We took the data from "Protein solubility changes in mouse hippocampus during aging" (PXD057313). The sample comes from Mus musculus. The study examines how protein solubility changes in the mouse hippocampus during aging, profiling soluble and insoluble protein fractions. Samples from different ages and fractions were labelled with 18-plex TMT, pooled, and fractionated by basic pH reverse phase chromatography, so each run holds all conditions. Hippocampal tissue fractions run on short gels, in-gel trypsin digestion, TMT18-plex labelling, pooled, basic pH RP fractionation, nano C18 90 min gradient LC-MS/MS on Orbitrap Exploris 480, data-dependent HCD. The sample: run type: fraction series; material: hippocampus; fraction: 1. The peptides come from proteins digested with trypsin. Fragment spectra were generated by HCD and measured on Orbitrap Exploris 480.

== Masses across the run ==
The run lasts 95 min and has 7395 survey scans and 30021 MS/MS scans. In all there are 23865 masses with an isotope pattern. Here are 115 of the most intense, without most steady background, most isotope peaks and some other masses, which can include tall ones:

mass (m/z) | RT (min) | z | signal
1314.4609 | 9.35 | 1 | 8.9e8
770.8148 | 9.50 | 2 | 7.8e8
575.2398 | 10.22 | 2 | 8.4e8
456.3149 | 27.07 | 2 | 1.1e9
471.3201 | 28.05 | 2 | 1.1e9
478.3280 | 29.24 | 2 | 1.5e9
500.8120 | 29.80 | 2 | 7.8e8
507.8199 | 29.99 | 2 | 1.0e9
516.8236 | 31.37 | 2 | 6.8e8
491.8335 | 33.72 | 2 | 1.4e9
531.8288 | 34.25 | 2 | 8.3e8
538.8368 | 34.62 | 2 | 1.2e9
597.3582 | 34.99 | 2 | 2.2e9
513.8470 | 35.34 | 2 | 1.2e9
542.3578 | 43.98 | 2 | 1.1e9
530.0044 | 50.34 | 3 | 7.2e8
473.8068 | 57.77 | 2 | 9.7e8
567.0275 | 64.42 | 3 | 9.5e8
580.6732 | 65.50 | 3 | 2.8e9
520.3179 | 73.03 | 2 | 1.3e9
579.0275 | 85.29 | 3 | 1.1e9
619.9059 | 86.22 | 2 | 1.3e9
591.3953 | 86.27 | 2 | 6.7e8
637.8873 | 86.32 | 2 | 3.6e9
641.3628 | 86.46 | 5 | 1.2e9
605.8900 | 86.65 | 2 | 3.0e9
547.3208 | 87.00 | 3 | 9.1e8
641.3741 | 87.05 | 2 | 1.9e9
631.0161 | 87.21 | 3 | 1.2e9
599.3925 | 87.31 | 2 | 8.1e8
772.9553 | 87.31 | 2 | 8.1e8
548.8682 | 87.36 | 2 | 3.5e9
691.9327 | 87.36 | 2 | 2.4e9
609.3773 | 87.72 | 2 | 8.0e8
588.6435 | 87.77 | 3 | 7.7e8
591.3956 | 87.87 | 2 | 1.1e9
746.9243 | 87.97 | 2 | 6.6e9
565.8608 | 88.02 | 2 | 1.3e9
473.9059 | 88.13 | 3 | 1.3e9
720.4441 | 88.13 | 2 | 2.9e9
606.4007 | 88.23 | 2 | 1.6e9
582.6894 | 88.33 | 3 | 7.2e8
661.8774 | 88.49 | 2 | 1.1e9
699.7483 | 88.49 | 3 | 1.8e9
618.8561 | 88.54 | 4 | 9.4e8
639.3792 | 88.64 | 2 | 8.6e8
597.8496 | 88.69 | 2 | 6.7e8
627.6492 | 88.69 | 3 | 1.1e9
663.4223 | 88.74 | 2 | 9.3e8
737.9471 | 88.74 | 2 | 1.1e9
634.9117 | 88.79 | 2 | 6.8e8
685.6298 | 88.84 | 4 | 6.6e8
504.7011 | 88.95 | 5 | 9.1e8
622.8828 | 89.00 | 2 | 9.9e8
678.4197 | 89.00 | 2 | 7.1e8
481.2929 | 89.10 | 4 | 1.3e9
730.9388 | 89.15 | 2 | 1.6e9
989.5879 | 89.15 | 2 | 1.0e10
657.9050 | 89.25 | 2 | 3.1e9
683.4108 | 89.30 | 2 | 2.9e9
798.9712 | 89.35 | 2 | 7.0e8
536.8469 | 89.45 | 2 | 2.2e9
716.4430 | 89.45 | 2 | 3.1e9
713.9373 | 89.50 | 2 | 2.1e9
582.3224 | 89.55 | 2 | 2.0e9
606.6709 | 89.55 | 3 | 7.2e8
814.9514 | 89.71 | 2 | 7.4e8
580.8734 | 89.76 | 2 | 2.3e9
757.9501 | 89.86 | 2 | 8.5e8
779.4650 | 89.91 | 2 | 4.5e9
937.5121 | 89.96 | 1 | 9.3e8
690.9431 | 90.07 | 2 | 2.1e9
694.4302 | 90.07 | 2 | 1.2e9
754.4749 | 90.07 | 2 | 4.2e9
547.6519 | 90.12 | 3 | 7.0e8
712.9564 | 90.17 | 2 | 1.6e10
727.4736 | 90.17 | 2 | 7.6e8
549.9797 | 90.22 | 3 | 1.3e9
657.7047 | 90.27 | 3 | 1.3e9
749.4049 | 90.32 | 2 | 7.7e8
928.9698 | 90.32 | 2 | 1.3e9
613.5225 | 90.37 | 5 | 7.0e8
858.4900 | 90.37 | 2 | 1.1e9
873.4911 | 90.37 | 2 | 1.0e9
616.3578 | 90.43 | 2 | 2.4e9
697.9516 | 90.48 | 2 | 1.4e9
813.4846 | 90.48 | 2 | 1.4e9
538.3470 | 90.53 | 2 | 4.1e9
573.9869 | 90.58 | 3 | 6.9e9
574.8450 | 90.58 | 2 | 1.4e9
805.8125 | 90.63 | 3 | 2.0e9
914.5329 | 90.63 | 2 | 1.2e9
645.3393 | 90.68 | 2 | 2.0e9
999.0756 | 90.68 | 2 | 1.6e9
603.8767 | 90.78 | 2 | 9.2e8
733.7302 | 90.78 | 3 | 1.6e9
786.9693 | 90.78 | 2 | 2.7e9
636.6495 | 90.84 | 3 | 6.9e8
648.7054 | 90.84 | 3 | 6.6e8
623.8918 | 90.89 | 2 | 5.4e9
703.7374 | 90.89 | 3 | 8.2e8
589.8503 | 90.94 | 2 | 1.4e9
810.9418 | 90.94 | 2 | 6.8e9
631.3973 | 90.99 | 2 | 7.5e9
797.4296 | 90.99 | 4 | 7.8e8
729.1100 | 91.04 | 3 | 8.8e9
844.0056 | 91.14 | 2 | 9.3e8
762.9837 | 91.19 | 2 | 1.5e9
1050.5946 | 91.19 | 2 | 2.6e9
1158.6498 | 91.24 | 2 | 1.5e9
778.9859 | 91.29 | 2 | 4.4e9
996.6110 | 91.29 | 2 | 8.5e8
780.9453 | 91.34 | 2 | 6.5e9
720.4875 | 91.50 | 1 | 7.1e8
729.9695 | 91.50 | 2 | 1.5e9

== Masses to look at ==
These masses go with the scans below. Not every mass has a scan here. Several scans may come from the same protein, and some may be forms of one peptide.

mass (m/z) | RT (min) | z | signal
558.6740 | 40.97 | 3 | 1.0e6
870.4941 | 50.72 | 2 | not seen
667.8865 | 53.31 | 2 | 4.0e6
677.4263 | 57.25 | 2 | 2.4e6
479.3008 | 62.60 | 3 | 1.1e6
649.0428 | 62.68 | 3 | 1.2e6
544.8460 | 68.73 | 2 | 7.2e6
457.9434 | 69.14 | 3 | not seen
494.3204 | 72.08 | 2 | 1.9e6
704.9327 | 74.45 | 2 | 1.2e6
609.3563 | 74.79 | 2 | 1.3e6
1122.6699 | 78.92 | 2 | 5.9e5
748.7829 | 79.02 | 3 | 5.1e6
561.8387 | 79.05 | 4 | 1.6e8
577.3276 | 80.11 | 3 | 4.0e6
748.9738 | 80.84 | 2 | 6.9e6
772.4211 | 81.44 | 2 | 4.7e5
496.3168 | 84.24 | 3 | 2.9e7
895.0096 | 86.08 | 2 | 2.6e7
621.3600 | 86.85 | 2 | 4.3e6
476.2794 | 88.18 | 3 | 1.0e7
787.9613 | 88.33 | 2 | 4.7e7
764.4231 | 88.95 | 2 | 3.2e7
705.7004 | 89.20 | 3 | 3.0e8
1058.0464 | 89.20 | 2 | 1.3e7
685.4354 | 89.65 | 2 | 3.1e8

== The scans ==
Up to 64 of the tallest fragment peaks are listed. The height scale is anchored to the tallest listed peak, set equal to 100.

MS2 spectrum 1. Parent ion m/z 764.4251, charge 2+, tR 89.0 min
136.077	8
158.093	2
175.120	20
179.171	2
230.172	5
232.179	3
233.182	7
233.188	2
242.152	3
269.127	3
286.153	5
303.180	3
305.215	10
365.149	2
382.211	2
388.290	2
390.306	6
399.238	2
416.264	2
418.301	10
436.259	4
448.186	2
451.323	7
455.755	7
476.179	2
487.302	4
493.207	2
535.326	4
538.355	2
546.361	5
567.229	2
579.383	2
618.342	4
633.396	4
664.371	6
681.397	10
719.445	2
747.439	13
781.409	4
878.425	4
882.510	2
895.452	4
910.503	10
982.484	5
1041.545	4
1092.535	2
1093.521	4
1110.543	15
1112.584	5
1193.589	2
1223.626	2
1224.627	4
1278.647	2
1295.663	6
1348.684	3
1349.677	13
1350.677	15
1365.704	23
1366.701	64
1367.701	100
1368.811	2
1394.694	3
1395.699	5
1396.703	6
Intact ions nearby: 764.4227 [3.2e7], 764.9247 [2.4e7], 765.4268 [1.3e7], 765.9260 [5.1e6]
Annotation: 175.120 (y(1) +R); 303.180 (y(2) +Q); 416.264 (y(3) +L); 487.302 (y(4) +A); 618.342 (y(5) +M); 781.409 (y(6) +Y); 895.452 (y(7) +N); 982.484 (y(8) +S); 1110.543 (y(9) +Q); 418.301 (b(1) +[TMTpro]-I); 546.361 (b(2) +Q); 633.396 (b(3) +S); 747.439 (b(4) +N); 910.503 (b(5) +Y); 1041.545 (b(6) +M); 1112.584 (b(7) +A); 158.093 (y(1)-NH3); 286.153 (y(2)-NH3); 399.238 (y(3)-NH3); 878.425 (y(7)-NH3); 1092.535 (y(9)-H2O); 1093.521 (y(9)-NH3); 390.306 (a(1)); 719.445 (a(4)); 882.510 (a(5)); 365.149 (int(SNY)); 493.207 (int(QSNY)); 136.077 (Imm-Y); 305.215 (tag ion)
Best candidate: [TMTpro]-IQSNYMALQR (secure, 99%)

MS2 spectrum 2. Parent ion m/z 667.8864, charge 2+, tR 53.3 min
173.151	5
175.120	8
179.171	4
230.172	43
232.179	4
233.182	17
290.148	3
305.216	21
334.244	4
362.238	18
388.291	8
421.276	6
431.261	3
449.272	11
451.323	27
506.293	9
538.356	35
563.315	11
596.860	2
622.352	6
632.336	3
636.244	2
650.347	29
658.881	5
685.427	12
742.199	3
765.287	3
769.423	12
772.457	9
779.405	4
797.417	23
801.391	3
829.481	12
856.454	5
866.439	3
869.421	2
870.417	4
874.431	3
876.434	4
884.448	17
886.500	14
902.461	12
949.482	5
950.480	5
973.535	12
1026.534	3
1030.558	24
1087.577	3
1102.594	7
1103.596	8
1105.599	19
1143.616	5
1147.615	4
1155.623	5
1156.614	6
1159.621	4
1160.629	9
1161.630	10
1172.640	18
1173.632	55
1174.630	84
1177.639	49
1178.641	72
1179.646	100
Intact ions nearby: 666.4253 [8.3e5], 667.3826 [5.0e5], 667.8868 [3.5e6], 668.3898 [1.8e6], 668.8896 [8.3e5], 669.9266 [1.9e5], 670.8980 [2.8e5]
Annotation: 451.323 (y(1) +K[TMTpro]); 538.356 (y(2) +S); 685.427 (y(3) +F); 772.457 (y(4) +S); 829.481 (y(5) +G); 886.500 (y(6) +G); 973.535 (y(7) +S); 362.238 (b(1) +[TMTpro]-G); 449.272 (b(2) +S); 506.293 (b(3) +G); 563.315 (b(4) +G); 650.347 (b(5) +S); 797.417 (b(6) +F); 884.448 (b(7) +S); 431.261 (b(2)-H2O); 632.336 (b(5)-H2O); 779.405 (b(6)-H2O); 866.439 (b(7)-H2O); 334.244 (a(1)); 421.276 (a(2)); 622.352 (a(5)); 769.423 (a(6)); 856.454 (a(7)); 658.881 (precursor-H2O²⁺); 305.216 (tag ion)
Best candidate: [TMTpro]-GSGGSFSK[TMTpro] (secure, 99%)

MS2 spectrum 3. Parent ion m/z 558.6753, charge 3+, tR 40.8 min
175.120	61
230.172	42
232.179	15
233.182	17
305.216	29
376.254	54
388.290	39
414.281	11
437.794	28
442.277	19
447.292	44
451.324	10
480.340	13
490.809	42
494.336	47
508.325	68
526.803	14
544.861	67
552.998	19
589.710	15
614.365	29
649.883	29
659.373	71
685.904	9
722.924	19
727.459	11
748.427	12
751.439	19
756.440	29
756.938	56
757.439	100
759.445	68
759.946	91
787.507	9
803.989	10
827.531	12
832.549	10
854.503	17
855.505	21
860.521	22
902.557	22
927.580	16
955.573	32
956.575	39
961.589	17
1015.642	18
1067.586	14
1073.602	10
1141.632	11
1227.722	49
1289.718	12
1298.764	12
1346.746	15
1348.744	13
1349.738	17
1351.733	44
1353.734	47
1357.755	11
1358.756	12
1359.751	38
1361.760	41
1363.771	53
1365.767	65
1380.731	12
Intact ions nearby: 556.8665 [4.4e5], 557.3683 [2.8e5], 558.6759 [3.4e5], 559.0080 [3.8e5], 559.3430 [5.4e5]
Annotation: 175.120 (y(1) +R); 902.557 (y(5)); 1015.642 (y(6) +I); 508.325 (y(6)²⁺); 1227.722 (y(8) +PD); 614.365 (y(8)²⁺); 1298.764 (y(9) +A); 649.883 (y(9)²⁺); 376.254 (b(1) +[TMTpro]-A); 447.292 (b(2) +A); 659.373 (b(4) +PD); 1067.586 (b(8)); 727.459 (y(3)-NH3); 552.998 (precursor-NH3³⁺); 305.216 (tag ion)
Best candidate: [TMTpro]-AAPDITGHK[TMTpro]R (secure, 99%)

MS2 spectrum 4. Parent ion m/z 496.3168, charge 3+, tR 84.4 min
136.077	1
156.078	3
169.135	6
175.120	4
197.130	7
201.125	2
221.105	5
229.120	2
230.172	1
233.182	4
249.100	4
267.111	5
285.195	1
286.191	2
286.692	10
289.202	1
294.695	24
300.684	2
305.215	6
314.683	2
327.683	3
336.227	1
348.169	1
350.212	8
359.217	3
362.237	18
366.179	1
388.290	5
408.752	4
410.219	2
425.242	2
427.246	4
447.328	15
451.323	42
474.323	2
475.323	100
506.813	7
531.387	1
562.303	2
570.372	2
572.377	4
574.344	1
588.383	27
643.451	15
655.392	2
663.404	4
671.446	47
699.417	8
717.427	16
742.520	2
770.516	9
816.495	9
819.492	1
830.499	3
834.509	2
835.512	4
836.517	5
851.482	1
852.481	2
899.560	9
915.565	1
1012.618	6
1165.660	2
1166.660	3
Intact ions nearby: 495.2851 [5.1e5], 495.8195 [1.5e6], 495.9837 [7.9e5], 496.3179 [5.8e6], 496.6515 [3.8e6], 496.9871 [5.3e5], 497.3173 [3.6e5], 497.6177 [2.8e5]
Annotation: 451.323 (y(1) +K[TMTpro]); 588.383 (y(2) +H); 294.695 (y(2)²⁺); 717.427 (y(3) +E); 359.217 (y(3)²⁺); 816.495 (y(4) +V); 408.752 (y(4)²⁺); 915.565 (y(5) +V); 1012.618 (y(6) +P); 506.813 (y(6)²⁺); 362.237 (b(1) +[TMTpro]-G); 475.323 (b(2) +I); 572.377 (b(3) +P); 671.446 (b(4) +V); 770.516 (b(5) +V); 899.560 (b(6) +E); 570.372 (y(2)-H2O); 699.417 (y(3)-H2O); 350.212 (y(3)-H2O²⁺); 447.328 (a(2)); 643.451 (a(4)); 742.520 (a(5)); 169.135 (int(PV-CO)); 197.130 (int(PV)); 201.125 (int(VE-CO)); 229.120 (int(VE)); 249.100 (int(EH-H2O)); 267.111 (int(EH)); 348.169 (int(VEH-H2O)); 366.179 (int(VEH)); 425.242 (int(PVVE)); 562.303 (int(PVVEH)); 305.215 (tag ion)
Best candidate: [TMTpro]-GIPVVEHK[TMTpro] (secure, 99%)

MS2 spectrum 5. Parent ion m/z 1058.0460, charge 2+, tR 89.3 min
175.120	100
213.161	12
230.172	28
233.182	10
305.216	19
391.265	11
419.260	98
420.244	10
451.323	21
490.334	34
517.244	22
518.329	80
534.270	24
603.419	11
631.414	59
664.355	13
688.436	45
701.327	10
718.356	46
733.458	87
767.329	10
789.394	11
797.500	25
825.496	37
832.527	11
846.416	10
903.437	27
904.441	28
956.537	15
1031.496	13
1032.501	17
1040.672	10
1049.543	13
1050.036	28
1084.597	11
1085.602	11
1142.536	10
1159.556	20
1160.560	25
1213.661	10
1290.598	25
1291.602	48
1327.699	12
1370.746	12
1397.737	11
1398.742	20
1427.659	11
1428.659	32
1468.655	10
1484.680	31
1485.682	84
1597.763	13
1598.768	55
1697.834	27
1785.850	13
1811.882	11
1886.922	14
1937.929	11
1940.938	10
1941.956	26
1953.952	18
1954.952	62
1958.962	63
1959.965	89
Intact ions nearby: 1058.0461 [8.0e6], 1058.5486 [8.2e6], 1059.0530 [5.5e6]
Annotation: 175.120 (y(1) +R); 534.270 (y(4) +PFD); 718.356 (y(6) +PS); 789.394 (y(7) +A); 846.416 (y(8) +G); 903.437 (y(9) +G); 1031.496 (y(10) +Q); 1159.556 (y(11) +Q); 1290.598 (y(12) +M); 1427.659 (y(13) +H); 1484.680 (y(14) +G); 1597.763 (y(15) +L); 419.260 (b(1) +[TMTpro]-N); 518.329 (b(2) +V); 631.414 (b(3) +L); 688.436 (b(4) +G); 825.496 (b(5) +H); 956.537 (b(6) +M); 1084.597 (b(7) +Q); 1397.737 (b(11)); 517.244 (y(4)-NH3); 701.327 (y(6)-NH3); 1142.536 (y(11)-NH3); 391.265 (a(1)); 490.334 (a(2)); 603.419 (a(3)); 797.500 (a(5)); 1049.543 (precursor-NH3²⁺); 213.161 (int(VL)); 305.216 (tag ion); 904.441 (y(9) isotope); 1050.036 (precursor-NH3²⁺ isotope); 1085.602 (b(7) isotope); 1160.560 (y(11) isotope)
Best candidate: [TMTpro]-NVLGHMQQGGAPSPFDR (secure, 99%)

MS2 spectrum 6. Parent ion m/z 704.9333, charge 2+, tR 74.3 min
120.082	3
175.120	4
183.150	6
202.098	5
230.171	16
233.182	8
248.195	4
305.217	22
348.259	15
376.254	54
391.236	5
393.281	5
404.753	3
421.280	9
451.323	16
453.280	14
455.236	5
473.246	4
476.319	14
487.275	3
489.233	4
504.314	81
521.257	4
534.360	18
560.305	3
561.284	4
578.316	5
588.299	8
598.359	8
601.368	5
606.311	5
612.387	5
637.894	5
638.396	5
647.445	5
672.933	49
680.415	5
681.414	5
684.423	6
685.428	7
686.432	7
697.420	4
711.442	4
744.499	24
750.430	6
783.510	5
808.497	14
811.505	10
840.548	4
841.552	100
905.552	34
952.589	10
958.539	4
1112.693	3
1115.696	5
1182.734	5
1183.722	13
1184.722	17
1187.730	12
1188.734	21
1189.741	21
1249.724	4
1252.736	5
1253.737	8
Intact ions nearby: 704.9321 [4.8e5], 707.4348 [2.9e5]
Annotation: 451.323 (y(1) +K[TMTpro]); 598.359 (y(2) +M[Oxidation]); 711.442 (y(3) +L); 808.497 (y(4) +P); 404.753 (y(4)²⁺); 905.552 (y(5) +P); 453.280 (y(5)²⁺); 376.254 (b(1) +[TMTpro]-A); 504.314 (b(2) +Q); 601.368 (b(3) +P); 811.505 (b(5) +PL); 958.539 (b(6) +M[Oxidation]); 534.360 (y(2)-CH4SO); 647.445 (y(3)-CH4SO); 744.499 (y(4)-CH4SO); 841.552 (y(5)-CH4SO); 421.280 (y(5)-CH4SO²⁺); 680.415 (b(4)-H2O); 348.259 (a(1)); 476.319 (a(2)); 783.510 (a(5)); 672.933 (precursor-CH4SO²⁺); 455.236 (int(PPLM[Oxidation])); 305.217 (tag ion)
Best candidate: [TMTpro]-AQPPLM[Oxidation]K[TMTpro] (secure, 99%)

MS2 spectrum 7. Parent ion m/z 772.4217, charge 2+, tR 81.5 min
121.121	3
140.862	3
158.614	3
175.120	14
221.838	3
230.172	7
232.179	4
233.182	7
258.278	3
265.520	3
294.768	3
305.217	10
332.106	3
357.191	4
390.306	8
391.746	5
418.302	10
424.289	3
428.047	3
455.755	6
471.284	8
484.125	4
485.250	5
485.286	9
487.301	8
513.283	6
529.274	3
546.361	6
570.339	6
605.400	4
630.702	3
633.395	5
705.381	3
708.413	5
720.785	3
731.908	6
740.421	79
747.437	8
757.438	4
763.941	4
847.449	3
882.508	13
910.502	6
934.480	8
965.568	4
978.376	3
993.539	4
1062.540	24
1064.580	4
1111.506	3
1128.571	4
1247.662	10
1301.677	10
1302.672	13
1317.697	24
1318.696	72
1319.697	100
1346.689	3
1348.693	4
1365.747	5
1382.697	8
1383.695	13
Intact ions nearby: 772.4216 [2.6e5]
Compared with scan 1, this peptide measures about 15.99 Da heavier. Recurring here: scan 1's b(1), b(2), b(3), b(4), b(5), y(1) and y(4). Moved by the same mass: that scan's b(7) to 1128.571.
Annotation: 175.120 (y(1) +R); 487.301 (y(4) +ALQ); 418.302 (b(1) +[TMTpro]-I); 546.361 (b(2) +Q); 633.395 (b(3) +S); 747.437 (b(4) +N); 910.502 (b(5) +Y); 1128.571 (b(7) +M[Oxidation]A); 570.339 (y(5)-CH4SO); 847.449 (y(7)-CH4SO); 934.480 (y(8)-CH4SO); 1062.540 (y(9)-CH4SO); 993.539 (b(6)-CH4SO); 1064.580 (b(7)-CH4SO); 390.306 (a(1)); 605.400 (a(3)); 882.508 (a(5)); 740.421 (precursor-CH4SO²⁺); 305.217 (tag ion)
Best candidate: [TMTpro]-IQSNYM[Oxidation]ALQR (probable, 90%)

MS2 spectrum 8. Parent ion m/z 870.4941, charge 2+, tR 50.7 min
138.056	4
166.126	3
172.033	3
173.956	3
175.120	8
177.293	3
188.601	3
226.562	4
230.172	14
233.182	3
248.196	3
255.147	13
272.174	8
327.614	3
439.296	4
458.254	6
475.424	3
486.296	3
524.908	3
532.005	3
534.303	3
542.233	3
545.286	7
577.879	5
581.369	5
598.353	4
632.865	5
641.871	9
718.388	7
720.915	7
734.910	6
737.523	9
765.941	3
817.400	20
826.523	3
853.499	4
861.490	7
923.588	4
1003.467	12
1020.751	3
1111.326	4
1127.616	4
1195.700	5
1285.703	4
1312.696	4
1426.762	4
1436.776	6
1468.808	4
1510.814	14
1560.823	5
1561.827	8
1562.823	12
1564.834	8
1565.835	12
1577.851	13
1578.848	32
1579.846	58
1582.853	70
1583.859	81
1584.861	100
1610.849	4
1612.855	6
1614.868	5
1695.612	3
Annotation: 175.120 (y(1) +R); 272.174 (y(2) +P); 458.254 (y(3) +W); 545.286 (y(4) +S); 817.400 (y(7) +SGQ); 1003.467 (y(9) +GE); 737.523 (b(1) +[TMTpro]-K[TMTpro]); 923.588 (b(3) +GE); 1195.700 (b(6) +SGQ); 598.353 (b(6)²⁺); 641.871 (b(7)²⁺ +S); 1468.808 (b(8) +W); 734.910 (b(8)²⁺); 255.147 (y(2)-NH3); 632.865 (b(7)-H2O²⁺); 861.490 (precursor-H2O²⁺)
Best candidate: [TMTpro]-K[TMTpro]GESGQSWPR (secure, 99%)

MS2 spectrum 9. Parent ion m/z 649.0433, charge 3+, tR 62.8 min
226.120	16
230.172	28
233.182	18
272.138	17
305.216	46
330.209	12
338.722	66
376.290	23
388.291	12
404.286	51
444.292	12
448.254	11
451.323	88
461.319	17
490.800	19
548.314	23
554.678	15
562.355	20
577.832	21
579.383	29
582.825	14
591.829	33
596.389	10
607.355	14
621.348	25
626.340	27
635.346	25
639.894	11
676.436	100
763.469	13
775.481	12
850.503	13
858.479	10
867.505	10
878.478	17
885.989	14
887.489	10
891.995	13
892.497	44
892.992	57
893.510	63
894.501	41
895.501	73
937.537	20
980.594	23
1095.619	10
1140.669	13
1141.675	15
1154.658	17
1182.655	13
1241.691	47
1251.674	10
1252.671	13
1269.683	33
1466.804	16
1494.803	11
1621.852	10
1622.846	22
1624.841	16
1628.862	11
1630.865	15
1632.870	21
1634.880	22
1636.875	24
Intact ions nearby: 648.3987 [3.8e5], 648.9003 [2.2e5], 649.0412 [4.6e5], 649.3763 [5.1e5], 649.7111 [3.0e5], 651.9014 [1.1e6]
Annotation: 451.323 (y(1) +K[TMTpro]); 579.383 (y(2) +Q); 676.436 (y(3) +P); 338.722 (y(3)²⁺); 763.469 (y(4) +S); 850.503 (y(5) +S); 937.537 (y(6) +S); 461.319 (b(1) +[TMTpro]-R); 895.501 (b(5)); 448.254 (b(5)²⁺); 1095.619 (b(7) +IS); 548.314 (b(7)²⁺); 1182.655 (b(8) +S); 591.829 (b(8)²⁺); 1269.683 (b(9) +S); 635.346 (b(9)²⁺); 1494.803 (b(11) +PQ); 562.355 (y(2)-NH3); 330.209 (y(3)-NH3²⁺); 1466.804 (y(11)-H2O); 607.355 (b(2)-NH3); 878.478 (b(5)-NH3); 582.825 (b(8)-H2O²⁺); 1251.674 (b(9)-H2O); 626.340 (b(9)-H2O²⁺); 596.389 (a(2)); 867.505 (a(5)); 1154.658 (a(8)); 1241.691 (a(9)); 226.120 (int(PQ)); 305.216 (tag ion); 1252.671 (b(9)-H2O isotope)
Best candidate: [TMTpro]-RYPSSISSSPQK[TMTpro] (secure, 99%)

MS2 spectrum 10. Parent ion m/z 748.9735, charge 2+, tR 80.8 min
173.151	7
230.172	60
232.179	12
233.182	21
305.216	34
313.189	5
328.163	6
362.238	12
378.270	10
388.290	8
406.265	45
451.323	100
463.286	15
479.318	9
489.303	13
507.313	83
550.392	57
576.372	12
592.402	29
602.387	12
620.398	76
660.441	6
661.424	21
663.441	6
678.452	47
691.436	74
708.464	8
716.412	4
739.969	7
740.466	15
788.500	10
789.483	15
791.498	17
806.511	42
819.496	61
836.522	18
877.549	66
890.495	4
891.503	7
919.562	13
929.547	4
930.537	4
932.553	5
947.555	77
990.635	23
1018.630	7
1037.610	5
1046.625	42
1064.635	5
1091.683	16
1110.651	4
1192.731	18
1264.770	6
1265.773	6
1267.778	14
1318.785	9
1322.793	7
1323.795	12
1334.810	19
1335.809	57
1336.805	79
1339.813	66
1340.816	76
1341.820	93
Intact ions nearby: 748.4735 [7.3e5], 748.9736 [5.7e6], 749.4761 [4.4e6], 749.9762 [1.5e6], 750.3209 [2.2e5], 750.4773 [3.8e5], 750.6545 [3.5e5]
Annotation: 451.323 (y(1) +K[TMTpro]); 550.392 (y(2) +V); 678.452 (y(3) +Q); 806.511 (y(4) +Q); 877.549 (y(5) +A); 990.635 (y(6) +I); 1091.683 (y(7) +T); 406.265 (b(1) +[TMTpro]-T); 507.313 (b(2) +T); 620.398 (b(3) +I); 691.436 (b(4) +A); 819.496 (b(5) +Q); 947.555 (b(6) +Q); 1046.625 (b(7) +V); 660.441 (y(3)-H2O); 661.424 (y(3)-NH3); 788.500 (y(4)-H2O); 789.483 (y(4)-NH3); 489.303 (b(2)-H2O); 602.387 (b(3)-H2O); 929.547 (b(6)-H2O); 930.537 (b(6)-NH3); 378.270 (a(1)); 479.318 (a(2)); 592.402 (a(3)); 663.441 (a(4)); 791.498 (a(5)); 919.562 (a(6)); 1018.630 (a(7)); 739.969 (precursor-H2O²⁺); 740.466 (precursor-NH3²⁺); 313.189 (int(IAQ)); 328.163 (int(AQQ)); 305.216 (tag ion)
Best candidate: [TMTpro]-TTIAQQVK[TMTpro] (secure, 99%)

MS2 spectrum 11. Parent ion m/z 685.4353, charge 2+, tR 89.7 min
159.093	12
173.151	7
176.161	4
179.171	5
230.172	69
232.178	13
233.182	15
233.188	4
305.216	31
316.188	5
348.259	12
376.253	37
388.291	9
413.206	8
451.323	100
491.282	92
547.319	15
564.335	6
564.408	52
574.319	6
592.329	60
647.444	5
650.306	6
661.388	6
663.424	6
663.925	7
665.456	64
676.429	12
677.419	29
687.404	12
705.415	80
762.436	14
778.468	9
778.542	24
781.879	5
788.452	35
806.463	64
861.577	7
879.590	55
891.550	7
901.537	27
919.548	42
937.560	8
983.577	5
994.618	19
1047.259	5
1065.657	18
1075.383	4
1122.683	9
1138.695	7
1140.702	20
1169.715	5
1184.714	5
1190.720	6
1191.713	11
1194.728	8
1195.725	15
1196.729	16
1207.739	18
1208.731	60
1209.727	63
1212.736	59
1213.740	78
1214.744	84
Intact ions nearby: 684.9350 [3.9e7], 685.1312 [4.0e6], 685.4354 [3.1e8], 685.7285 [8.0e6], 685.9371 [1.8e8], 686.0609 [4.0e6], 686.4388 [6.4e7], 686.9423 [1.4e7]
Annotation: 451.323 (y(1) +K[TMTpro]); 564.408 (y(2) +L); 665.456 (y(3) +T); 778.542 (y(4) +L); 879.590 (y(5) +T); 994.618 (y(6) +D); 376.253 (b(1) +[TMTpro]-A); 491.282 (b(2) +D); 592.329 (b(3) +T); 705.415 (b(4) +L); 806.463 (b(5) +T); 919.548 (b(6) +L); 647.444 (y(3)-H2O); 861.577 (y(5)-H2O); 574.319 (b(3)-H2O); 687.404 (b(4)-H2O); 788.452 (b(5)-H2O); 901.537 (b(6)-H2O); 348.259 (a(1)); 564.335 (a(3)); 677.419 (a(4)); 778.468 (a(5)); 891.550 (a(6)); 676.429 (precursor-H2O²⁺); 316.188 (int(TLT)); 305.216 (tag ion)
Best candidate: [TMTpro]-ADTLTLK[TMTpro] (secure, 99%)

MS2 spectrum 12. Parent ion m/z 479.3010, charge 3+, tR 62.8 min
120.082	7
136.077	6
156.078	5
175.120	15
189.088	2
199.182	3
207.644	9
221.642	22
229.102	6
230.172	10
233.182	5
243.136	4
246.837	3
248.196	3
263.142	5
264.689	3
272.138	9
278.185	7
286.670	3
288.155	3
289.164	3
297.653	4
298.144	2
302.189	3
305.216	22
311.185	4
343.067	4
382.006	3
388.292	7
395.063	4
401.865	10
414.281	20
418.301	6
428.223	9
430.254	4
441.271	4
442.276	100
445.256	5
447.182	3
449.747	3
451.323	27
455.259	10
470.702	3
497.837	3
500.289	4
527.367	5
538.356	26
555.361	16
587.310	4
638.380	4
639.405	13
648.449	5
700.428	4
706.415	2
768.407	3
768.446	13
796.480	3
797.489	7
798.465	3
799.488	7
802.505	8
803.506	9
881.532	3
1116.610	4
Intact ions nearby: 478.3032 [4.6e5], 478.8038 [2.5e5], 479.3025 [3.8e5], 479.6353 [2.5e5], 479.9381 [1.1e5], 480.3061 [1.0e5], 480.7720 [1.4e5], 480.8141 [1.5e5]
Annotation: 451.323 (y(1) +K[TMTpro]); 538.356 (y(2) +S); 639.405 (y(3) +T); 768.446 (y(4) +E); 881.532 (y(5) +L); 441.271 (y(5)²⁺); 442.276 (b(1) +[TMTpro]-H); 221.642 (b(1)²⁺); 555.361 (b(2) +I); 278.185 (b(2)²⁺); 797.489 (b(4) +LE); 414.281 (a(1)); 527.367 (a(2)); 189.088 (int(TS)); 243.136 (int(LE)); 305.216 (tag ion)
Best candidate: [TMTpro]-HILETSK[TMTpro] (secure, 99%)

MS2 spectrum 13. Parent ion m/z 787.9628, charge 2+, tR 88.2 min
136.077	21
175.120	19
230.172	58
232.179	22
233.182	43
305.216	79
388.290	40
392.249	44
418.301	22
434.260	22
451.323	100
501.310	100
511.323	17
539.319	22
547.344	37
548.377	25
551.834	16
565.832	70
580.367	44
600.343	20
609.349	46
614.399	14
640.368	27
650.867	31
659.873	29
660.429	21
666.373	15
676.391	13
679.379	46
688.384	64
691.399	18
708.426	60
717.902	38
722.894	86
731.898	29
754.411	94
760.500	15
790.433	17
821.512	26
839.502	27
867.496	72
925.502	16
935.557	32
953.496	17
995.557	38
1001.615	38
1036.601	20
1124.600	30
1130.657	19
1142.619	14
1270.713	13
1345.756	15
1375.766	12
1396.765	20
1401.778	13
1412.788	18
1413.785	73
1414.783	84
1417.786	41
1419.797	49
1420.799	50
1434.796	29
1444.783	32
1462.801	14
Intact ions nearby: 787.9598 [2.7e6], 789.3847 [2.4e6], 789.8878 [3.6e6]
Annotation: 451.323 (y(1) +K[TMTpro]); 580.367 (y(2) +E); 708.426 (y(3) +Q); 821.512 (y(4) +I); 935.557 (y(5) +N); 1036.601 (y(6) +T); 392.249 (b(1) +[TMTpro]-S); 539.319 (b(2) +F); 640.368 (b(3) +T); 754.411 (b(4) +N); 867.496 (b(5) +I); 995.557 (b(6) +Q); 1124.600 (b(7) +E); 691.399 (y(3)-NH3); 511.323 (a(2)); 839.502 (a(5)); 305.216 (tag ion)
Best candidate: [TMTpro]-SFTNIQEK[TMTpro] (secure, 99%)

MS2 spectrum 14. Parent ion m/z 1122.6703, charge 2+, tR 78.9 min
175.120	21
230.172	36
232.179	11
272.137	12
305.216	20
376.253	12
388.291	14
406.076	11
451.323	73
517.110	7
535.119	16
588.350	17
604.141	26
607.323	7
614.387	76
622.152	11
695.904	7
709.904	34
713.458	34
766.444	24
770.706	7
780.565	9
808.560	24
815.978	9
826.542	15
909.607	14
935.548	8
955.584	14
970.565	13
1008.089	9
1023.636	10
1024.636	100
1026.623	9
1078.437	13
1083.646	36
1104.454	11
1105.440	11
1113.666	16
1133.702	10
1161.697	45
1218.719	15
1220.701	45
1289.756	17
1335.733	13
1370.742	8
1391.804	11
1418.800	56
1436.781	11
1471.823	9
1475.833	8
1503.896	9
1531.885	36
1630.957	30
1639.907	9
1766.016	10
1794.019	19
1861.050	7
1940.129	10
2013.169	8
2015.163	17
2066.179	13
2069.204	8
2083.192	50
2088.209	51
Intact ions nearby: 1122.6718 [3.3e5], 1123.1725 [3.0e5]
Annotation: 451.323 (y(1) +K[TMTpro]); 614.387 (y(2) +Y); 713.458 (y(3) +V); 826.542 (y(4) +I); 955.584 (y(5) +E); 1026.623 (y(6) +A); 1083.646 (y(7) +G); 1220.701 (y(8) +H); 1335.733 (y(9) +D); 1436.781 (y(10) +T); 376.253 (b(1) +[TMTpro]-A); 808.560 (b(2) +K[TMTpro]); 909.607 (b(3) +T); 1024.636 (b(4) +D); 1161.697 (b(5) +H); 1218.719 (b(6) +G); 1289.756 (b(7) +A); 1418.800 (b(8) +E); 709.904 (b(8)²⁺); 1531.885 (b(9) +I); 766.444 (b(9)²⁺); 1630.957 (b(10) +V); 815.978 (b(10)²⁺); 1794.019 (b(11) +Y); 780.565 (a(2)); 1133.702 (a(5)); 1503.896 (a(9)); 1766.016 (a(11)); 1113.666 (precursor-H2O²⁺); 305.216 (tag ion)
Best candidate: [TMTpro]-AK[TMTpro]TDHGAEIVYK[TMTpro] (secure, 99%)

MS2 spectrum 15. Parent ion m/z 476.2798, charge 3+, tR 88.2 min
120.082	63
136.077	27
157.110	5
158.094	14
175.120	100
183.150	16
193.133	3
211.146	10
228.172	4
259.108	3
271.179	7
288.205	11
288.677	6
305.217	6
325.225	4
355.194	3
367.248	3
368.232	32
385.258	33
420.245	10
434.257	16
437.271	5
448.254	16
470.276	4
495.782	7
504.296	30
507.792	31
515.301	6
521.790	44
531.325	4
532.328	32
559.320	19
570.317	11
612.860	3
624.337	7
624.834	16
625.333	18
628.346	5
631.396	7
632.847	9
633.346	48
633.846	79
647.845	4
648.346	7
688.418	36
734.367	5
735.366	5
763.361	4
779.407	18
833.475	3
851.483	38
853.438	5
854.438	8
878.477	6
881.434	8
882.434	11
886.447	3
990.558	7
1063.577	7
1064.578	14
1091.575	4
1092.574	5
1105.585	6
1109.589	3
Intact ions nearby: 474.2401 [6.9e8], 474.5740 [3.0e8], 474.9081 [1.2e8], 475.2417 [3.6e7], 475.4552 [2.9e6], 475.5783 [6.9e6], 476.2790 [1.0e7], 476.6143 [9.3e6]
Annotation: 175.120 (y(1) +R); 288.205 (y(2) +L); 385.258 (y(3) +P); 193.133 (y(3)²⁺); 532.328 (y(4) +F); 631.396 (y(5) +V); 688.418 (y(6) +G); 851.483 (y(7) +Y); 504.296 (y(8)²⁺ +R); 420.245 (b(1) +[TMTpro]-D); 288.677 (b(2)²⁺ +R); 448.254 (b(5)²⁺ +YGV); 521.790 (b(6)²⁺ +F); 570.317 (b(7)²⁺ +P); 157.110 (y(1)-H2O); 158.094 (y(1)-NH3); 271.179 (y(2)-NH3); 367.248 (y(3)-H2O); 368.232 (y(3)-NH3); 515.301 (y(4)-NH3); 990.558 (y(8)-NH3); 495.782 (y(8)-NH3²⁺); 559.320 (b(2)-NH3); 779.407 (b(4)-NH3); 878.477 (b(5)-NH3); 470.276 (precursor-H2O³⁺); 183.150 (int(PL-CO)); 211.146 (int(PL)); 120.082 (Imm-F); 136.077 (Imm-Y); 305.217 (tag ion)
Best candidate: [TMTpro]-DRYGVFPLR (secure, 99%)

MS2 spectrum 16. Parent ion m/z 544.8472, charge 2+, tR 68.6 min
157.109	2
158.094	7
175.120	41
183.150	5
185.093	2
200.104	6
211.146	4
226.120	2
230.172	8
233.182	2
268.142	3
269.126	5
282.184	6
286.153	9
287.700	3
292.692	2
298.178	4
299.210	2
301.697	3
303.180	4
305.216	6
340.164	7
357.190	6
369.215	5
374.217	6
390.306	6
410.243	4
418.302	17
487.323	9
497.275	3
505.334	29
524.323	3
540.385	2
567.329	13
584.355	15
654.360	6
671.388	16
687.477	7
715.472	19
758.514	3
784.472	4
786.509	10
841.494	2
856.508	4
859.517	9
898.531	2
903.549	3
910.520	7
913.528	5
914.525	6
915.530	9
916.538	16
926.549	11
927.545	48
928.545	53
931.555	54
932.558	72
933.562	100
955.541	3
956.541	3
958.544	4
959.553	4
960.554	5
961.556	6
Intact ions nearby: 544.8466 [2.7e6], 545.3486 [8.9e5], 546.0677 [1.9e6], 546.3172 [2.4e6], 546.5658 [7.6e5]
Annotation: 175.120 (y(1) +R); 303.180 (y(2) +Q); 374.217 (y(3) +A); 584.355 (y(5) +PL); 671.388 (y(6) +S); 418.302 (b(1) +[TMTpro]-L); 505.334 (b(2) +S); 715.472 (b(4) +PL); 786.509 (b(5) +A); 157.109 (y(1)-H2O); 158.094 (y(1)-NH3); 286.153 (y(2)-NH3); 357.190 (y(3)-NH3); 567.329 (y(5)-NH3); 654.360 (y(6)-NH3); 487.323 (b(2)-H2O); 390.306 (a(1)); 687.477 (a(4)); 758.514 (a(5)); 282.184 (int(PLA)); 298.178 (int(SPL)); 369.215 (int(SPLA)); 410.243 (int(PLAQ)); 305.216 (tag ion)
Best candidate: [TMTpro]-LSPLAQR (secure, 99%)

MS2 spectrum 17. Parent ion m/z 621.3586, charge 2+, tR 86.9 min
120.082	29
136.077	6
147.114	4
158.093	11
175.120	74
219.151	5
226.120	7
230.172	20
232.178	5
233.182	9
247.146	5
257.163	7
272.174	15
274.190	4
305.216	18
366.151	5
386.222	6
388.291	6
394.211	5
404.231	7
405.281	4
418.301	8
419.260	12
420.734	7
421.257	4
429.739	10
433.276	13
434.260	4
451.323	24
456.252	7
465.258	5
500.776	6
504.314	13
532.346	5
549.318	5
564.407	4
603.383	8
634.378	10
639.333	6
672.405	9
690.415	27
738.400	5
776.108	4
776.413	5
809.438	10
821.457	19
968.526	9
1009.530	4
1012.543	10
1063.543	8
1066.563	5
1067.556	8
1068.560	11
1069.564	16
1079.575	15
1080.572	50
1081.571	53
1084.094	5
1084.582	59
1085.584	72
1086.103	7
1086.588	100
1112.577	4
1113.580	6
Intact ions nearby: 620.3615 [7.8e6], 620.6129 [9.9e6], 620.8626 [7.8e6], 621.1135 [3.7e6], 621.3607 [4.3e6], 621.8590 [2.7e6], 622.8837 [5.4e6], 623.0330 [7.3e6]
Annotation: 175.120 (y(1) +R); 274.190 (y(2) +V); 421.257 (y(3) +F); 639.333 (y(5) +SM); 738.400 (y(6) +V); 809.438 (y(7) +A); 433.276 (b(1) +[TMTpro]-Q); 504.314 (b(2) +A); 603.383 (b(3) +V); 690.415 (b(4) +S); 821.457 (b(5) +M); 968.526 (b(6) +F); 158.093 (y(1)-NH3); 257.163 (y(2)-NH3); 404.231 (y(3)-NH3); 672.405 (b(4)-H2O); 405.281 (a(1)); 366.151 (int(SMF)); 120.082 (Imm-F); 305.216 (tag ion)
Best candidate: [TMTpro]-QAVSMFVR (secure, 99%)

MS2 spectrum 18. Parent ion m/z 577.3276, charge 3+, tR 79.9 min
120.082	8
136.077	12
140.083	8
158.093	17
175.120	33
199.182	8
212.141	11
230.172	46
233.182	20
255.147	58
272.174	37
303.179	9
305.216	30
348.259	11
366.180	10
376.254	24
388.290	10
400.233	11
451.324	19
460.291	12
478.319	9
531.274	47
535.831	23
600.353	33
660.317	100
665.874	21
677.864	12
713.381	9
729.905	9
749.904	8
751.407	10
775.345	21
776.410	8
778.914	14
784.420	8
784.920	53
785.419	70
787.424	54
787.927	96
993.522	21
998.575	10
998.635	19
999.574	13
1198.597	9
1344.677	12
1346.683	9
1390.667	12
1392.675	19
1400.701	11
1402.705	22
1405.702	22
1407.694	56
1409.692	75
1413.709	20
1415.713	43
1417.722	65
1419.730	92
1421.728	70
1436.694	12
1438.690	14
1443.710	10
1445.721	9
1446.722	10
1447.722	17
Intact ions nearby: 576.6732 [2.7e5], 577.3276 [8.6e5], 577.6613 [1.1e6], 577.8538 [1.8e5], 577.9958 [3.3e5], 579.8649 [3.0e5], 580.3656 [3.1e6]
Annotation: 175.120 (y(1) +R); 272.174 (y(2) +P); 400.233 (y(3) +Q); 531.274 (y(4) +M); 660.317 (y(5) +E); 775.345 (y(6) +D); 677.864 (y(8)²⁺ +FK[TMTpro]); 376.254 (b(1) +[TMTpro]-A); 478.319 (b(3)²⁺ +FK[TMTpro]); 535.831 (b(4)²⁺ +D); 600.353 (b(5)²⁺ +E); 665.874 (b(6)²⁺ +M); 729.905 (b(7)²⁺ +Q); 158.093 (y(1)-NH3); 255.147 (y(2)-NH3); 348.259 (a(1)); 120.082 (Imm-F); 305.216 (tag ion)
Best candidate: [TMTpro]-AFK[TMTpro]DEMQPR (secure, 99%)

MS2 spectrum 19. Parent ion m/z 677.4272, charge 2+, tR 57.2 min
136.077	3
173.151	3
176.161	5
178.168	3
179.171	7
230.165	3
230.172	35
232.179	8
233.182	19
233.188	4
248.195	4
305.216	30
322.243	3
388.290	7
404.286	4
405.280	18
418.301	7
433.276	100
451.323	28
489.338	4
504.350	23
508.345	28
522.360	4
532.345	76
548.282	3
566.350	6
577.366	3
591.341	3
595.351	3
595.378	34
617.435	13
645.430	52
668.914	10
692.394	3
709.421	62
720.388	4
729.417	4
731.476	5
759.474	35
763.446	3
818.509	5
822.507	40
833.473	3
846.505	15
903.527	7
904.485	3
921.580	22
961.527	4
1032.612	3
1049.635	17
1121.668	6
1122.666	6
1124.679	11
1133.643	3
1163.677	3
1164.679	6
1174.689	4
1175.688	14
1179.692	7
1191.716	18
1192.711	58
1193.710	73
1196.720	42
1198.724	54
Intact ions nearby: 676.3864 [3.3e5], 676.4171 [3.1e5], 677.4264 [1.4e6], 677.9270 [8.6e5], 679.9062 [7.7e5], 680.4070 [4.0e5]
Annotation: 451.323 (y(1) +K[TMTpro]); 508.345 (y(2) +G); 595.378 (y(3) +S); 709.421 (y(4) +N); 822.507 (y(5) +I); 921.580 (y(6) +V); 433.276 (b(1) +[TMTpro]-Q); 532.345 (b(2) +V); 645.430 (b(3) +I); 759.474 (b(4) +N); 846.505 (b(5) +S); 903.527 (b(6) +G); 577.366 (y(3)-H2O); 692.394 (y(4)-NH3); 405.280 (a(1)); 504.350 (a(2)); 617.435 (a(3)); 731.476 (a(4)); 818.509 (a(5)); 668.914 (precursor-NH3²⁺); 305.216 (tag ion)
Best candidate: [TMTpro]-QVINSGK[TMTpro] (secure, 99%)

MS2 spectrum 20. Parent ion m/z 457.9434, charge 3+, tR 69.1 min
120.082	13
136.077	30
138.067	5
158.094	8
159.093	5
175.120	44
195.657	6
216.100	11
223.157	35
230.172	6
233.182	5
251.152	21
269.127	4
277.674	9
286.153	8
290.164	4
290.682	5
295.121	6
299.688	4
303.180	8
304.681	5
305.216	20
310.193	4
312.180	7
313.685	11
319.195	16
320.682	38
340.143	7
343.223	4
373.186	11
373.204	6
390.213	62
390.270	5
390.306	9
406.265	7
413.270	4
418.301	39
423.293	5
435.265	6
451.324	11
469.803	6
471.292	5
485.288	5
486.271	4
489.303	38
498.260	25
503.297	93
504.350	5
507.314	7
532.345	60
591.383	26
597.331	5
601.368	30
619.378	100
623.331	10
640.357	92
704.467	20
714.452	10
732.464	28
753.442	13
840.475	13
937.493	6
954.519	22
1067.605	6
Annotation: 175.120 (y(1) +R); 303.180 (y(2) +Q); 390.213 (y(3) +S); 503.297 (y(4) +I); 640.357 (y(5) +H); 320.682 (y(5)²⁺); 753.442 (y(6) +I); 840.475 (y(7) +S); 954.519 (y(8) +N); 418.301 (b(1) +[TMTpro]-L); 532.345 (b(2) +N); 619.378 (b(3) +S); 732.464 (b(4) +I); 435.265 (b(5)²⁺ +H); 158.094 (y(1)-NH3); 286.153 (y(2)-NH3); 373.186 (y(3)-NH3); 485.288 (y(4)-H2O); 486.271 (y(4)-NH3); 623.331 (y(5)-NH3); 937.493 (y(8)-NH3); 601.368 (b(3)-H2O); 714.452 (b(4)-H2O); 390.306 (a(1)); 504.350 (a(2)); 591.383 (a(3)); 704.467 (a(4)); 216.100 (int(SQ)); 223.157 (int(IH-CO)); 251.152 (int(IH)); 305.216 (tag ion)
Best candidate: [TMTpro]-LNSIHISQR (secure, 99%)

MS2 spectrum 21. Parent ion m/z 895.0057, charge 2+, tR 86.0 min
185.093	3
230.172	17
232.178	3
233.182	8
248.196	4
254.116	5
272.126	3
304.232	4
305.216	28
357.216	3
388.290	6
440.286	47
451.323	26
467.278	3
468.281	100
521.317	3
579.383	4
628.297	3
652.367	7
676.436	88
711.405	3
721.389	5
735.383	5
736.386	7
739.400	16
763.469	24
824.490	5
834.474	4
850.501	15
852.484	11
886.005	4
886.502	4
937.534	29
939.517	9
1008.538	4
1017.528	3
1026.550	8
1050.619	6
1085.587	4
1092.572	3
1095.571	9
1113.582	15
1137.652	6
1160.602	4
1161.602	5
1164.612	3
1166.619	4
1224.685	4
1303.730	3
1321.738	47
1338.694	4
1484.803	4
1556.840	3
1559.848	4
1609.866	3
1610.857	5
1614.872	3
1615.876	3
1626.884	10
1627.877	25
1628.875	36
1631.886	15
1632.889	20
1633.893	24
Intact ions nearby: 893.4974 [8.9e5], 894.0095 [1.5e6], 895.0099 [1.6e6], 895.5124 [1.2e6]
Relative to scan 9, this peptide measures about 156.11 Da lighter. Recurring here: that scan's y(1), y(2), y(3), y(4), y(5) and y(6). Moved by the same mass: that scan's b(5) to 739.400 (b(4) here), b(7) to 939.517 (b(6) here), b(8) to 1026.550 (b(7) here), b(9) to 1113.582 (b(8) here), b(11) to 1338.694 (b(10) here).
Annotation: 451.323 (y(1) +K[TMTpro]); 579.383 (y(2) +Q); 676.436 (y(3) +P); 763.469 (y(4) +S); 850.501 (y(5) +S); 937.534 (y(6) +S); 1050.619 (y(7) +I); 1137.652 (y(8) +S); 1224.685 (y(9) +S); 1321.738 (y(10) +P); 468.281 (b(1) +[TMTpro]-Y); 652.367 (b(3) +PS); 739.400 (b(4) +S); 852.484 (b(5) +I); 939.517 (b(6) +S); 1026.550 (b(7) +S); 1113.582 (b(8) +S); 1338.694 (b(10) +PQ); 1303.730 (y(10)-H2O); 721.389 (b(4)-H2O); 834.474 (b(5)-H2O); 1008.538 (b(7)-H2O); 1095.571 (b(8)-H2O); 440.286 (a(1)); 711.405 (a(4)); 824.490 (a(5)); 1085.587 (a(8)); 886.005 (precursor-H2O²⁺); 886.502 (precursor-NH3²⁺); 185.093 (int(PS)); 254.116 (int(PSS-H2O)); 272.126 (int(PSS)); 305.216 (tag ion)
Best candidate: [TMTpro]-YPSSISSSPQK[TMTpro] (secure, 99%)

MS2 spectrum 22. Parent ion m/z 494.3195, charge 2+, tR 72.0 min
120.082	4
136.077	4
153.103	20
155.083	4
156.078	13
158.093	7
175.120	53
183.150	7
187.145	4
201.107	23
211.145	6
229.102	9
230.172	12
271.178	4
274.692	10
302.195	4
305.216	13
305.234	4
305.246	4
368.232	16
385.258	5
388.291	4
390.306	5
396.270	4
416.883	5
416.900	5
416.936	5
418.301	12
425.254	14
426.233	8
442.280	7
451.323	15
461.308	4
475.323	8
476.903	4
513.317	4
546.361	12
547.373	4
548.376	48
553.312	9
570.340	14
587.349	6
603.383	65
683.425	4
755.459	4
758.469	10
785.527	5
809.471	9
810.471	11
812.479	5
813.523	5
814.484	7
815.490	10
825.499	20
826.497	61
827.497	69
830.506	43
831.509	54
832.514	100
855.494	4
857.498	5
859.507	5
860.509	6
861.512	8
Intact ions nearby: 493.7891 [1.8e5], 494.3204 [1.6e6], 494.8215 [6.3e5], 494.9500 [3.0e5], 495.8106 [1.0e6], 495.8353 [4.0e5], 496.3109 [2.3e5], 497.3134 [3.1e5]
Annotation: 175.120 (y(1) +R); 385.258 (y(3) +PL); 442.280 (y(4) +G); 513.317 (y(5) +A); 570.340 (y(6) +G); 418.301 (b(1) +[TMTpro]-L); 475.323 (b(2) +G); 546.361 (b(3) +A); 603.383 (b(4) +G); 813.523 (b(6) +PL); 158.093 (y(1)-NH3); 271.178 (y(2)-NH3); 368.232 (y(3)-NH3); 425.254 (y(4)-NH3); 553.312 (y(6)-NH3); 390.306 (a(1)); 785.527 (a(6)); 305.216 (tag ion)
Best candidate: [TMTpro]-LGAGPLR (secure, 98%)

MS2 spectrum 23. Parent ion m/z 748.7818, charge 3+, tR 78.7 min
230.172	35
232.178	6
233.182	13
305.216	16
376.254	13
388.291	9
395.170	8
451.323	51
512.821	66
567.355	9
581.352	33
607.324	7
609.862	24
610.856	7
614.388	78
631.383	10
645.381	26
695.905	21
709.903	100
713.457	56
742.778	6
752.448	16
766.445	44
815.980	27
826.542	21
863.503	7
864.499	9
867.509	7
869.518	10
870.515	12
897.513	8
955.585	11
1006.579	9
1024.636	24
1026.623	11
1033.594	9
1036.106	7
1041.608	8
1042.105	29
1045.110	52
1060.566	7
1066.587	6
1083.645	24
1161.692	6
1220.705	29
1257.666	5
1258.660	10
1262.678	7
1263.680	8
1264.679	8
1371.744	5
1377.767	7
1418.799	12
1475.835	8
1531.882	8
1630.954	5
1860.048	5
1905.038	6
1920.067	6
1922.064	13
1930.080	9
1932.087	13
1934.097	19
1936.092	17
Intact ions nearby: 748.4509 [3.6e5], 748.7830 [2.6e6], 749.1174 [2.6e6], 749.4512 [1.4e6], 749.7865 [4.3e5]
Same neutral mass as scan 14, in a different charge state and at about the same time. Recurring here: that scan's y(1), y(2), y(3), y(4), y(5), y(6), y(7) and y(8).
Annotation: 451.323 (y(1) +K[TMTpro]); 614.388 (y(2) +Y); 713.457 (y(3) +V); 826.542 (y(4) +I); 955.585 (y(5) +E); 1026.623 (y(6) +A); 1083.645 (y(7) +G); 1220.705 (y(8) +H); 610.856 (y(8)²⁺); 376.254 (b(1) +[TMTpro]-A); 1024.636 (b(4) +K[TMTpro]TD); 512.821 (b(4)²⁺); 1161.692 (b(5) +H); 581.352 (b(5)²⁺); 609.862 (b(6)²⁺ +G); 645.381 (b(7)²⁺ +A); 1418.799 (b(8) +E); 709.903 (b(8)²⁺); 1531.882 (b(9) +I); 766.445 (b(9)²⁺); 1630.954 (b(10) +V); 815.980 (b(10)²⁺); 897.513 (b(11)²⁺ +Y); 742.778 (precursor-H2O³⁺); 395.170 (int(HGAE)); 305.216 (tag ion)
Best candidate: [TMTpro]-AK[TMTpro]TDHGAEIVYK[TMTpro] (secure, 99%)

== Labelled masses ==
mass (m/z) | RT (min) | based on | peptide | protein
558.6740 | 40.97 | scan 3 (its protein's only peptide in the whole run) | [TMTpro]-AAPDITGHK[TMTpro]R | Nptn (rests on one peptide)
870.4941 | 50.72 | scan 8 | [TMTpro]-K[TMTpro]GESGQSWPR | Ptges3
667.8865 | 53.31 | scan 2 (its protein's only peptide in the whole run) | [TMTpro]-GSGGSFSK[TMTpro] | Scamp5 (rests on one peptide)
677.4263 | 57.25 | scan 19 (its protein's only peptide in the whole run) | [TMTpro]-QVINSGK[TMTpro] | Pals1 (rests on one peptide)
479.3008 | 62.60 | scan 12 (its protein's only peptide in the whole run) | [TMTpro]-HILETSK[TMTpro] | Xpo4 (rests on one peptide)
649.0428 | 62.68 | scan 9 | [TMTpro]-RYPSSISSSPQK[TMTpro] | Ubap2l
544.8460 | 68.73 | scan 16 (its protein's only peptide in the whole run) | [TMTpro]-LSPLAQR | Acsf3 (rests on one peptide)
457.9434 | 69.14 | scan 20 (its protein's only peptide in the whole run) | [TMTpro]-LNSIHISQR | Ascc1 (rests on one peptide)
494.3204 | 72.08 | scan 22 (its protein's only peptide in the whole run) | [TMTpro]-LGAGPLR | P2ry12 (rests on one peptide)
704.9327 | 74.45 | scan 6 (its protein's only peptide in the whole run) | [TMTpro]-AQPPLM[Oxidation]K[TMTpro] | Actr10 (rests on one peptide)
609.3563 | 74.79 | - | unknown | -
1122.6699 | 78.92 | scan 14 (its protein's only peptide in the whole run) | [TMTpro]-AK[TMTpro]TDHGAEIVYK[TMTpro] | Mapt (rests on one peptide)
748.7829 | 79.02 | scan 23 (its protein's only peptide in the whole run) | [TMTpro]-AK[TMTpro]TDHGAEIVYK[TMTpro] | Mapt (rests on one peptide)
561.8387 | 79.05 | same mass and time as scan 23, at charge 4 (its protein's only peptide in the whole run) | [TMTpro]-AK[TMTpro]TDHGAEIVYK[TMTpro] | Mapt (rests on one peptide)
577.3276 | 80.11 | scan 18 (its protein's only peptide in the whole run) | [TMTpro]-AFK[TMTpro]DEMQPR | Mas1 (rests on one peptide)
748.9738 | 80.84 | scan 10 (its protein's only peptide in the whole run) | [TMTpro]-TTIAQQVK[TMTpro] | Nsf (rests on one peptide)
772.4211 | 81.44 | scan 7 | [TMTpro]-IQSNYM[Oxidation]ALQR | Begain
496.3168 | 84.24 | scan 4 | [TMTpro]-GIPVVEHK[TMTpro] | Top2b (or a close relative)
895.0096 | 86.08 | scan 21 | [TMTpro]-YPSSISSSPQK[TMTpro] | Ubap2l
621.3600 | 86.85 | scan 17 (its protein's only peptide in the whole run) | [TMTpro]-QAVSMFVR | Aldh7a1 (rests on one peptide)
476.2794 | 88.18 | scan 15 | [TMTpro]-DRYGVFPLR | Top2b
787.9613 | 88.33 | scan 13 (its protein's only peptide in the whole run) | [TMTpro]-SFTNIQEK[TMTpro] | Dmac2 (rests on one peptide)
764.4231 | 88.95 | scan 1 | [TMTpro]-IQSNYMALQR | Begain
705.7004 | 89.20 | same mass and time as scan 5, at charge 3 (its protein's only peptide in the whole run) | [TMTpro]-NVLGHMQQGGAPSPFDR | Pfkp (rests on one peptide)
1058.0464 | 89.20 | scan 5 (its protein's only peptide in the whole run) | [TMTpro]-NVLGHMQQGGAPSPFDR | Pfkp (rests on one peptide)
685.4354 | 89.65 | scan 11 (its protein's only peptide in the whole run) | [TMTpro]-ADTLTLK[TMTpro] | Septin2 (rests on one peptide)

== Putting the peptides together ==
- Scans 4 and 15: 2 peptides of DNA topoisomerase 2-beta (Top2b, Q64511). These scans cover residues 133-140 and 488-496 of its 1612 residues. 1 of the peptides could also come from a close relative.
- Scans 9 and 21: 2 peptides of Ubiquitin-associated protein 2-like (Ubap2l, Q80X50). These scans cover residues 621-632 of its 1107 residues.